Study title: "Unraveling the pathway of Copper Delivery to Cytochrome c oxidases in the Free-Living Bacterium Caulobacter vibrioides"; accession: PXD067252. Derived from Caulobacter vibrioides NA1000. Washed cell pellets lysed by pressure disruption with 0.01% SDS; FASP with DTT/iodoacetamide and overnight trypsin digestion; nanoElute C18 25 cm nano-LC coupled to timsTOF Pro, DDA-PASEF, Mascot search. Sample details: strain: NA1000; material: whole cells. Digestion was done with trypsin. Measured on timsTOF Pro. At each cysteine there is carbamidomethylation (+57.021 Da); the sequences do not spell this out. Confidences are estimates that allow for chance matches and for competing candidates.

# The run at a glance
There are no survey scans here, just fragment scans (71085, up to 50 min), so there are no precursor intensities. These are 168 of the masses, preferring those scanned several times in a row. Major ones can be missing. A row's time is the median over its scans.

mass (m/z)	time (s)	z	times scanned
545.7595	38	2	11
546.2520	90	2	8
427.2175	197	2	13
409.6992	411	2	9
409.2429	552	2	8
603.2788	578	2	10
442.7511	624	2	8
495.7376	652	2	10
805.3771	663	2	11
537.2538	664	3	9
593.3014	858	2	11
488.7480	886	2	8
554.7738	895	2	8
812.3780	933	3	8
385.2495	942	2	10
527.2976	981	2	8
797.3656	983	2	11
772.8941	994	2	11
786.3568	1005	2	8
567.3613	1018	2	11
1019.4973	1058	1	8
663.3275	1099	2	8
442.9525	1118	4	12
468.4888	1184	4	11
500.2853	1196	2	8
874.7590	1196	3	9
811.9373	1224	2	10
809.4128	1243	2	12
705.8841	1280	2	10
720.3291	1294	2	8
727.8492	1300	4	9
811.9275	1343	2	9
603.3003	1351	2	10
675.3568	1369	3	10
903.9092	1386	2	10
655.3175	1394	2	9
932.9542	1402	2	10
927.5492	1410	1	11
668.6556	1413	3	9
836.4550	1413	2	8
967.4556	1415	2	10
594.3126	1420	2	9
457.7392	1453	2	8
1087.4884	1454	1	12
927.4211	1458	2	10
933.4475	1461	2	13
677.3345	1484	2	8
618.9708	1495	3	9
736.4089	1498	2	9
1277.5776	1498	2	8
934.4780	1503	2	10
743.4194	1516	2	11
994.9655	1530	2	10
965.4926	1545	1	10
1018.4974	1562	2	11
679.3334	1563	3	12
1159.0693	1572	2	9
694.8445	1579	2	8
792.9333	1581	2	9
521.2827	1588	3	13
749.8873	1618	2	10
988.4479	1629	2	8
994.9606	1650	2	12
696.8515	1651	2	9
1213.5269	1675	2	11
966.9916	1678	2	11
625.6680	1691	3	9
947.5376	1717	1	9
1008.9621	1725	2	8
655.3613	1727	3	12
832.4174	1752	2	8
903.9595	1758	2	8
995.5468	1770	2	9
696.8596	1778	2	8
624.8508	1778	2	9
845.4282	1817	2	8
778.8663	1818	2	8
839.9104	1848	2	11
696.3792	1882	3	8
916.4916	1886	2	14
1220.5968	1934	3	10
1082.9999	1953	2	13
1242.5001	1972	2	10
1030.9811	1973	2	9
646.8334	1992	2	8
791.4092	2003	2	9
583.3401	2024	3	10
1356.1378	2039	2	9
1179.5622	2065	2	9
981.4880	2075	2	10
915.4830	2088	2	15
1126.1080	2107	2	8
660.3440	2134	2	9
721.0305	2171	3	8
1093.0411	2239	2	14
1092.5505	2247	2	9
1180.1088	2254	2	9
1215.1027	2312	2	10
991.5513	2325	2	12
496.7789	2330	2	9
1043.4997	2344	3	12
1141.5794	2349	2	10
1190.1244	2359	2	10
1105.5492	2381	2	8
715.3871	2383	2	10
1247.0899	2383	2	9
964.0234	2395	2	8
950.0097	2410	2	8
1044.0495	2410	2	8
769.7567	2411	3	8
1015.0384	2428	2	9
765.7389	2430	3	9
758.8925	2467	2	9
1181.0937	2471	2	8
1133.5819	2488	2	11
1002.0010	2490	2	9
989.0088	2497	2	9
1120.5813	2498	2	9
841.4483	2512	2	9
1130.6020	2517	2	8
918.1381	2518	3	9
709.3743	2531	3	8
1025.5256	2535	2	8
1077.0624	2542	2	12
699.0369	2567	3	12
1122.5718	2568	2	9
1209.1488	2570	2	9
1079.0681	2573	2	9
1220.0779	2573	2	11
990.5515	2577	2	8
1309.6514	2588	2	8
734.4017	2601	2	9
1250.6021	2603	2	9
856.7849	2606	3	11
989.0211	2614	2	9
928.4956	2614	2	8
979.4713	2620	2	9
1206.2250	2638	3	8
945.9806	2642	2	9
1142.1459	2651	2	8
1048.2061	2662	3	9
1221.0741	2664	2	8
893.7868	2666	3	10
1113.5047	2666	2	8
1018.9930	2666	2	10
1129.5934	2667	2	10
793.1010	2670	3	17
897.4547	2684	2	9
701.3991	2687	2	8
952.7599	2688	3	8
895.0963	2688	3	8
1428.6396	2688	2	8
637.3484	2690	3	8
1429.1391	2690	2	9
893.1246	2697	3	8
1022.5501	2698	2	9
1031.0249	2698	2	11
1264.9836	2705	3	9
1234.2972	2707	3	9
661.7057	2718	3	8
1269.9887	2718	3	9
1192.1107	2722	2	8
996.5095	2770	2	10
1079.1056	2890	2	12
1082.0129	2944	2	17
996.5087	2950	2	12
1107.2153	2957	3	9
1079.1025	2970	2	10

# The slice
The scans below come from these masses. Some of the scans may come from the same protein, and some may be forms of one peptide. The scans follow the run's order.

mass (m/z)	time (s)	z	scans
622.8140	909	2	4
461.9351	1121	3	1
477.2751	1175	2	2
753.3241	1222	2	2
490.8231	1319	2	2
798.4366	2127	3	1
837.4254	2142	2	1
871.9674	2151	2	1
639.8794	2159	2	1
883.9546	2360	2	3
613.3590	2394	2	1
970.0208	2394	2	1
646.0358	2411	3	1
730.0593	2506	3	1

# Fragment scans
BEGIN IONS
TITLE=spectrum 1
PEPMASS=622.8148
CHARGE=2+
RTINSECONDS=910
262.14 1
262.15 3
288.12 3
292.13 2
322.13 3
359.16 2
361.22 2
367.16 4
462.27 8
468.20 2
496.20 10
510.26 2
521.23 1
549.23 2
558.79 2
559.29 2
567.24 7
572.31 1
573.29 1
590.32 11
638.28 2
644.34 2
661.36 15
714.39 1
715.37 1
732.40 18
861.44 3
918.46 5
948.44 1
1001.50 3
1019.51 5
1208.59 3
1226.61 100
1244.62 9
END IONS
Peak labels:
732.40  y7
661.36  y6
590.32  y5
496.20  b5-NH3
1244.62  p
462.27  y4
567.24  b6-NH3
918.46  y9
1019.51  y10
367.16  b4-NH3
1001.50  y10-H2O
861.44  y8
288.12  TGE internal
262.15  y2
638.28  b7-NH3
361.22  y3
559.29  y11^2 M+1
359.16  TGEA internal
558.79  y11^2
510.26  y10^2
644.34  y6-NH3
572.31  y5-H2O
715.37  y7-NH3
573.29  y5-NH3
714.39  y7-H2O
Rank 1: QPTGEAAQTVSR
Probability correct: 99%
Protein: Bifunctional enzyme IspD/IspF (ispDF, B8GW85)

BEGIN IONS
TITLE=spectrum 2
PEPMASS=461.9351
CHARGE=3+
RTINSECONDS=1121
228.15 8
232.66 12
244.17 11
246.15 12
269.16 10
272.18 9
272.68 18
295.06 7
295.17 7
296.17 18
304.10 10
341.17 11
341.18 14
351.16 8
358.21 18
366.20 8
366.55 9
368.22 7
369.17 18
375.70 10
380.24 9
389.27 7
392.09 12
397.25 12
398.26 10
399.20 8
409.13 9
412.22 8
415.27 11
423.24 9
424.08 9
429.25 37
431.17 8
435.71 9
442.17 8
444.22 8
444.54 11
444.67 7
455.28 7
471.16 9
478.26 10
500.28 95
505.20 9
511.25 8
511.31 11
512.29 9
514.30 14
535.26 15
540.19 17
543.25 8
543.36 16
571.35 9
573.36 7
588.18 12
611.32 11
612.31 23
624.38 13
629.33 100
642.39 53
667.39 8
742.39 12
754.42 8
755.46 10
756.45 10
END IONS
Peak labels:
629.33  y6
500.28  y5
642.39  b7
429.25  y4
612.31  y6-NH3
358.21  y3
341.18  y3-NH3
624.38  b7-H2O
611.32  y6-H2O
244.17  y2
571.35  b6
412.22  y4-NH3
Rank 1: KKGGSIALEAANPK
Probability correct: 99%
Protein: LexA repressor (lexA, Q9A724)

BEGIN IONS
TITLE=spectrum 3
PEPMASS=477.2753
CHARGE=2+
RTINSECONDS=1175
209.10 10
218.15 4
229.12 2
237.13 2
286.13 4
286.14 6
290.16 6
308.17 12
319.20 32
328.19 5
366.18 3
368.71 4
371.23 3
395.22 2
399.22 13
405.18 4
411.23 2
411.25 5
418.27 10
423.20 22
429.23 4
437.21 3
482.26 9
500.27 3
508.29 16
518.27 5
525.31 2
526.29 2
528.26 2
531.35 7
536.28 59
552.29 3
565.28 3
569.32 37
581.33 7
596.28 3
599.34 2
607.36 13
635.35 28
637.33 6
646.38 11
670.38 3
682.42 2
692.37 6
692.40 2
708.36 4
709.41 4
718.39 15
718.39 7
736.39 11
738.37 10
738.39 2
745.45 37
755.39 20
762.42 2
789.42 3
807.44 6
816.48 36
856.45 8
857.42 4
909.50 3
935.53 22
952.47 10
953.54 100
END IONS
Peak labels:
953.54  p
536.28  b5
745.45  y7
816.48  y8
319.20  y3
635.35  b6
423.20  b4
508.29  a5
718.39  b7-H2O
607.36  a6
399.22  AVDL internal
308.17  b3
736.39  b7
646.38  y6
209.10  b2
418.27  y4
531.35  y5
286.14  AVD internal
807.44  b8
290.16  b3-H2O
328.19  VDL internal
518.27  b5-H2O
218.15  y2
368.71  b7^2
405.18  b4-H2O
789.42  b8-H2O
395.22  b8-H2O^2
229.12  DL internal
Rank 1: HAVDLVTAK
Probability correct: 99%
Protein: Bifunctional enzyme IspD/IspF (ispDF, B8GW85)

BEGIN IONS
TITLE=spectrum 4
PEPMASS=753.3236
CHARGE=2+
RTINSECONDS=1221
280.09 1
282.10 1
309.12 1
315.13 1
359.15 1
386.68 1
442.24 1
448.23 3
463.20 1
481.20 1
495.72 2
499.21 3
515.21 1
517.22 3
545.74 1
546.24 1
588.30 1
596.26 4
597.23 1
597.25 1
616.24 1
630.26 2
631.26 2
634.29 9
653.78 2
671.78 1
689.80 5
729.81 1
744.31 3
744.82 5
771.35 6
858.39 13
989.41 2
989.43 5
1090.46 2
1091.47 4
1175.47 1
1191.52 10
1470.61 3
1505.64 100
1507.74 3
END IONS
Peak labels:
1505.64  p
858.39  y7
1191.52  y10
634.29  y5
771.35  y6
989.43  y8
744.82  p-NH3^2
596.26  y10^2
448.23  y3
517.22  b6
499.21  b6-H2O
744.31  p-H2O^2
630.26  b7-H2O
1090.46  y9
653.78  y11^2
546.24  y9^2 M+1
315.13  b4
545.74  y9^2
Rank 1: GAADTTMSHGESWR
Probability correct: 99%
Protein: AlphaE superfamily protein (CCNA_01673, A0A0H3C9Z8)

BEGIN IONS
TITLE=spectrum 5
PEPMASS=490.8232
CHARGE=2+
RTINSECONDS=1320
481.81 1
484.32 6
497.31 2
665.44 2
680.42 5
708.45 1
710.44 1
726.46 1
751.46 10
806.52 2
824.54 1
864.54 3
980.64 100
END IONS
Peak labels:
980.64  p
751.46  y7-NH3
484.32  y4
680.42  y6-NH3
864.54  y8-NH3
806.52  b8
497.31  b5
481.81  p-H2O^2
Rank 1: VLAGRPVLR
Probability correct: 90%
Protein: Bifunctional enzyme IspD/IspF (ispDF, B8GW85)

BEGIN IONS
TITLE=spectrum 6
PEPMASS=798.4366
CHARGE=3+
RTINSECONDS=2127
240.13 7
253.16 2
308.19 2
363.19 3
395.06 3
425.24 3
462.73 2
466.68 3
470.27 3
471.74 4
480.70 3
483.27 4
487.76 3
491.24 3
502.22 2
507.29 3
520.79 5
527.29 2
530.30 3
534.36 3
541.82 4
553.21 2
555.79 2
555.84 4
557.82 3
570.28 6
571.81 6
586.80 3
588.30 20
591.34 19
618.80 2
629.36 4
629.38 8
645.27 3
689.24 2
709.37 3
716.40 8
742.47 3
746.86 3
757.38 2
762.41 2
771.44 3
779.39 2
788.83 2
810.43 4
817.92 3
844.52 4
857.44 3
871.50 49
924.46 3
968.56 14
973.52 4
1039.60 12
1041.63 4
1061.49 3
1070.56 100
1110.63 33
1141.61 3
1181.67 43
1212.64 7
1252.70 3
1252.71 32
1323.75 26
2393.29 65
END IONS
Peak labels:
1070.56  y9
2393.29  p
871.50  b7
1181.67  b11
1110.63  b10
1252.71  b12
1323.75  b13
588.30  y5
591.34  b11^2
968.56  b8
1039.60  b9
629.38  b5
716.40  y6
240.13  PAA internal
1212.64  y11
570.28  y5-H2O
973.52  y8
742.47  b6
363.19  y3
530.30  b4
1141.61  y10
817.92  y16-NH3^2
491.24  y4
253.16  b2-NH3
Rank 1: LRPYVLEPAAAAAPAWKPQTDK
Probability correct: 99%
Protein: DeoR-family transcriptional regulator (CCNA_02397, A0A0H3CAJ7)

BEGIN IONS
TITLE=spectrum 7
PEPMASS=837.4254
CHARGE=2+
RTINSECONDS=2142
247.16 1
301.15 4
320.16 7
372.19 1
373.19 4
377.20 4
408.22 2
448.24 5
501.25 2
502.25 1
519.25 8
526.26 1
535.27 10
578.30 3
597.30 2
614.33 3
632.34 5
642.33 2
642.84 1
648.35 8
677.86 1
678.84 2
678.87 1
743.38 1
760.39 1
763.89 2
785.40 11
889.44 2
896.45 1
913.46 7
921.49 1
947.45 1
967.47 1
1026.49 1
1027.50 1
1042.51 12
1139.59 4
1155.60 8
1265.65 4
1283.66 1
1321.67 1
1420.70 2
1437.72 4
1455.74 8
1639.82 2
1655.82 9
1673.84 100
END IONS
Peak labels:
1673.84  p
1042.51  y9
785.40  y7
535.27  y5
648.35  y6
519.25  b5
1455.74  y13
1155.60  y10
320.16  b3
913.46  y8
632.34  b6
448.24  y4
1265.65  y11-H2O
373.19  b4-H2O
1437.72  y13-H2O
1139.59  b10
301.15  TAQ internal
377.20  y3
578.30  y10^2
614.33  b6-H2O
763.89  y14^2
642.33  y11^2
501.25  b5-H2O
889.44  b8
896.45  y8-NH3
1283.66  y11
372.19  ATAQ internal
743.38  b7-H2O
1026.49  b9
Rank 1: FATAQIEQHLSAMAR
Probability correct: 99%
Protein: AlphaE superfamily protein (CCNA_01673, A0A0H3C9Z8)

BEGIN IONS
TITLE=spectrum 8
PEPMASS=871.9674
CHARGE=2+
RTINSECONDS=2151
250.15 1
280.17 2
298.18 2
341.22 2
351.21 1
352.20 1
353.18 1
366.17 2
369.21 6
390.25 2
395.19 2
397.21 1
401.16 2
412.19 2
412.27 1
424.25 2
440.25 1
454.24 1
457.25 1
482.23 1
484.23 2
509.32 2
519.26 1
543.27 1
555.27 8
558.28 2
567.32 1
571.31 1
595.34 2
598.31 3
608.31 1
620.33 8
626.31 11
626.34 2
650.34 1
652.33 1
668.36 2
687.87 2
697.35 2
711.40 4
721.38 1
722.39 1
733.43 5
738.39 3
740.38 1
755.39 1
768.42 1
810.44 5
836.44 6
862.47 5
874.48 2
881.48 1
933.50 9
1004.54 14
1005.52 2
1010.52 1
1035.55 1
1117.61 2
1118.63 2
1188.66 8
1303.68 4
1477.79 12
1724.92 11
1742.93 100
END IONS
Peak labels:
1742.93  p
1004.54  y9
626.31  b7
933.50  y8
1188.66  y11
555.27  b6
620.33  y5
369.21  b4
836.44  y16^2
862.47  y7
810.44  b9
733.43  y6
1303.68  y12
738.39  y14^2
1117.61  y10
687.87  y13^2
298.18  PVT internal
341.22  a4
280.17  PVT-H2O internal
390.25  y3
721.38  b8-H2O
1010.52  b11
608.31  b7-H2O
440.25  b5
250.15  b3-H2O
881.48  b10
Rank 1: APVTADAIAAELETSKR
Probability correct: 99%
Protein: DeoR-family transcriptional regulator (CCNA_02397, A0A0H3CAJ7)

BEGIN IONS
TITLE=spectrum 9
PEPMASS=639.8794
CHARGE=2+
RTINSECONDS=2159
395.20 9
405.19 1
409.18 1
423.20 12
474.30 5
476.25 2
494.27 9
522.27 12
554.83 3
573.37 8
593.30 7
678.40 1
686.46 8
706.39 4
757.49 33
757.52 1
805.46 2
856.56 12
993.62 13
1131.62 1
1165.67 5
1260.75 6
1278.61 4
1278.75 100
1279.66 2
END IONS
Peak labels:
1278.75  p
757.49  y7
993.62  y9
522.27  b5
856.56  y8
423.20  b4
395.20  a4
494.27  a5
686.46  y6
573.37  y5
593.30  b6
1165.67  y11
474.30  y4
706.39  b7
554.83  y10^2
805.46  b8
405.19  b4-H2O
409.18  GDHV internal
678.40  a7
Rank 1: LGDHVALVSVLR
Probability correct: 99%
Protein: AlphaE superfamily protein (CCNA_01673, A0A0H3C9Z8)

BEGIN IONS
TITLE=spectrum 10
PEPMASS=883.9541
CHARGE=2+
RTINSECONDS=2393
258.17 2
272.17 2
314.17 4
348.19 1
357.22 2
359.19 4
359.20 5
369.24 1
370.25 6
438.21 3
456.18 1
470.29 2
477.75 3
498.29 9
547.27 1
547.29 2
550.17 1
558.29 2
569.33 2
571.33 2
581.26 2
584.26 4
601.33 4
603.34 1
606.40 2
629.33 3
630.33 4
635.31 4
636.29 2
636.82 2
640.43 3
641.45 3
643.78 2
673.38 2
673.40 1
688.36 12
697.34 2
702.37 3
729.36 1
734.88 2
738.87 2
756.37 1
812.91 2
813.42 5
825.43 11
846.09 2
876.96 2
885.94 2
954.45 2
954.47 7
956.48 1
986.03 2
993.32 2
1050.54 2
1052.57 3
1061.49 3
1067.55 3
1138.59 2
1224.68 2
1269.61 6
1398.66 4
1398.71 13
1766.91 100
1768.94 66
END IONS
Peak labels:
1766.91  p
688.36  y6
825.43  y7
498.29  b5
954.47  y8
1269.61  y11
359.20  y3
635.31  y11^2
601.33  y5
1398.66  y12
314.17  ALE internal
1067.55  y9
629.33  b6
272.17  y2
1138.59  y10
1050.54  y9-NH3
812.91  y14^2
369.24  b4
756.37  y13^2
Rank 1: AAILEMALEHSELSPR
Probability correct: 99%
Protein: Transposase (CCNA_00660, A0A0H3C5Z2)

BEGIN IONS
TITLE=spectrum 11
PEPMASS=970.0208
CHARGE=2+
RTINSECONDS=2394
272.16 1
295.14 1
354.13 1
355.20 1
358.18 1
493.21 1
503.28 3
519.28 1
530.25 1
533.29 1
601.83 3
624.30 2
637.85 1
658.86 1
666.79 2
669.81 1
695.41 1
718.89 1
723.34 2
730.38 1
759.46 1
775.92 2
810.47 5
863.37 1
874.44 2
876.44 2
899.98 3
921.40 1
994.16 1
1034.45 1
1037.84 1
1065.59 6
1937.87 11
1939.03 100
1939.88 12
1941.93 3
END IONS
Peak labels:
1939.03  p
1065.59  y11
810.47  y8
503.28  b4
601.83  y12^2
874.44  b7
718.89  b13^2
695.41  y7-H2O
Rank 1: FELLYAHPSAPPLGLGEK
Probability correct: 90%
Protein: Heme:hemopexin-binding protein (CCNA_00639, A0A0H3C583)

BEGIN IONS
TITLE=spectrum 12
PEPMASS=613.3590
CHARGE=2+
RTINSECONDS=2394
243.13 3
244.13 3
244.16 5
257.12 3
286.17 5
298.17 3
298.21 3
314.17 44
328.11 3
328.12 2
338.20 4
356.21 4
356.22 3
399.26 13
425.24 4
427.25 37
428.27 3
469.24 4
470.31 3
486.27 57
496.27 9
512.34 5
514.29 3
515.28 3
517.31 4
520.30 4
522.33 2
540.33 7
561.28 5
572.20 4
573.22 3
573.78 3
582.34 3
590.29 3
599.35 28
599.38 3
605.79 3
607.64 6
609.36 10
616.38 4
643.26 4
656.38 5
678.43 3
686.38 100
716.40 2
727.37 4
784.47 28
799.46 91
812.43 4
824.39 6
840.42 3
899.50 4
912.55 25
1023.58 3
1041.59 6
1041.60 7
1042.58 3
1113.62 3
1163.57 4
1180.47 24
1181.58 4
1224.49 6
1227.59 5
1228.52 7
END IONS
Peak labels:
686.38  y6
799.46  y7
486.27  y4
314.17  b3
427.25  b4
599.35  y5
912.55  y8
399.26  a4
609.36  b6-H2O
540.33  b5
1041.59  y9
286.17  a3
512.34  a5
425.24  IPVD internal
469.24  y4-NH3
1023.58  y9-H2O
243.13  EI internal
522.33  b5-H2O
Rank 1: LAEILSIPVDR
Probability correct: 99%
Protein: Bifunctional enzyme IspD/IspF (ispDF, B8GW85)

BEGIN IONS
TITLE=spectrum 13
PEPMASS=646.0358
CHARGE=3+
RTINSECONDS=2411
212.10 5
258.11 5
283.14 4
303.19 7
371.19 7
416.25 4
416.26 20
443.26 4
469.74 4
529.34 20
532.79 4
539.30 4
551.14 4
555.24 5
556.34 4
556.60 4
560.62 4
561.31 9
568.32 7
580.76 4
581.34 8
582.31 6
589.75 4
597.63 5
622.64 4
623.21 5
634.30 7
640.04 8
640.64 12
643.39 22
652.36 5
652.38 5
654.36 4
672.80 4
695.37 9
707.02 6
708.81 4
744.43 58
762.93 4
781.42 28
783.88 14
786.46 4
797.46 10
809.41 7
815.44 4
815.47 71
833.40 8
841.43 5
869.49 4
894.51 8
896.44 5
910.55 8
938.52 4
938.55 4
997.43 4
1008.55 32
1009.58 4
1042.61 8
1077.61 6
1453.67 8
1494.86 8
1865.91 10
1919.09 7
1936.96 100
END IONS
Peak labels:
815.47  y8
744.43  y7
1008.55  b11
781.42  b9
643.39  y6
529.34  y5
416.26  y4
797.46  y8-H2O
695.37  b15-H2O^2
561.31  b12^2
894.51  b10
1042.61  y10
910.55  y9-H2O
581.34  b7
640.04  p-H2O^3
371.19  AVAE internal
652.38  b8
283.14  PGGA internal
Rank 1: AKPGGAVAELNLATNLIGAR
Probability correct: 99%
Protein: Heme:hemopexin-binding protein (CCNA_00639, A0A0H3C583)

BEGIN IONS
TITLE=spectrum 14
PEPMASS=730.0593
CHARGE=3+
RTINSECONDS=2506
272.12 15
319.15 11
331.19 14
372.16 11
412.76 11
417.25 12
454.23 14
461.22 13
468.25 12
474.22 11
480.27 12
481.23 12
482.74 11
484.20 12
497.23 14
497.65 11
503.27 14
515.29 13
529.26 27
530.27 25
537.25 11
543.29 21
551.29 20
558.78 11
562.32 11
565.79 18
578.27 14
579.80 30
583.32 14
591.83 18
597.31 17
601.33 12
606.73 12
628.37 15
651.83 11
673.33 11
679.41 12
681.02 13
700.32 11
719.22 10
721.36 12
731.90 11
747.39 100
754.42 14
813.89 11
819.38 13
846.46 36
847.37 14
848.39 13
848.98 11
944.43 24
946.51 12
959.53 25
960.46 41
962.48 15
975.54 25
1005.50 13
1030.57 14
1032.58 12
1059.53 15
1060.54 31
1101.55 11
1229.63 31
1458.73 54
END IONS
Peak labels:
747.39  y7
960.46  b10
846.46  y8
1229.63  b13
579.80  b12^2
530.27  b11^2
959.53  y9
1059.53  b11
847.37  b9
1030.57  y10
819.38  a9
480.27  y9^2
700.32  b8-H2O
673.33  y6-NH3
Rank 1: KGDTATSGEIVVALVGEEATLK
Probability correct: 90%
Protein: LexA repressor (lexA, Q9A724)

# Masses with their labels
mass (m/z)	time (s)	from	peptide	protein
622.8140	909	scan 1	QPTGEAAQTVSR	ispDF
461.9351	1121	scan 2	KKGGSIALEAANPK	lexA
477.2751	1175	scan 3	HAVDLVTAK	ispDF
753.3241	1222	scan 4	GAADTTMSHGESWR	AlphaE superfamily protein (A0A0H3C9Z8)
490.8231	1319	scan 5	VLAGRPVLR	ispDF
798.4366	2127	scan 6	LRPYVLEPAAAAAPAWKPQTDK	DeoR-family transcriptional regulator (A0A0H3CAJ7)
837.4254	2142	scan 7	FATAQIEQHLSAMAR	AlphaE superfamily protein (A0A0H3C9Z8)
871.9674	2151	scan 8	APVTADAIAAELETSKR	DeoR-family transcriptional regulator (A0A0H3CAJ7)
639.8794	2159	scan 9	LGDHVALVSVLR	AlphaE superfamily protein (A0A0H3C9Z8)
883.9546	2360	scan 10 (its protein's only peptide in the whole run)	AAILEMALEHSELSPR	Transposase (A0A0H3C5Z2) (rests on one peptide)
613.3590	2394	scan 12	LAEILSIPVDR	ispDF
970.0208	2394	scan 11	FELLYAHPSAPPLGLGEK	Heme:hemopexin-binding protein (A0A0H3C583)
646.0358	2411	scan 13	AKPGGAVAELNLATNLIGAR	Heme:hemopexin-binding protein (A0A0H3C583)
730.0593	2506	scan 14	KGDTATSGEIVVALVGEEATLK	lexA

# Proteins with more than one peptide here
- Scans 1, 3, 5 and 12: 4 peptides of Bifunctional enzyme IspD/IspF (ispDF, B8GW85). These scans cover residues 26-34, 140-151, 303-311 and 340-350 of its 382 residues.
- Scans 2 and 14: 2 peptides of LexA repressor (lexA, Q9A724). These scans cover residues 171-192 and 196-209 of its 234 residues.
- Scans 4, 7 and 9: 3 peptides of AlphaE superfamily protein (CCNA_01673, A0A0H3C9Z8). These scans cover residues 142-155, 186-197 and 234-248 of its 315 residues.
- Scans 6 and 8: 2 peptides of DeoR-family transcriptional regulator (CCNA_02397, A0A0H3CAJ7). These scans cover residues 19-35 and 114-135 of its 239 residues.
- Scans 11 and 13: 2 peptides of Heme:hemopexin-binding protein (CCNA_00639, A0A0H3C583). These scans cover residues 261-280 and 493-510 of its 541 residues.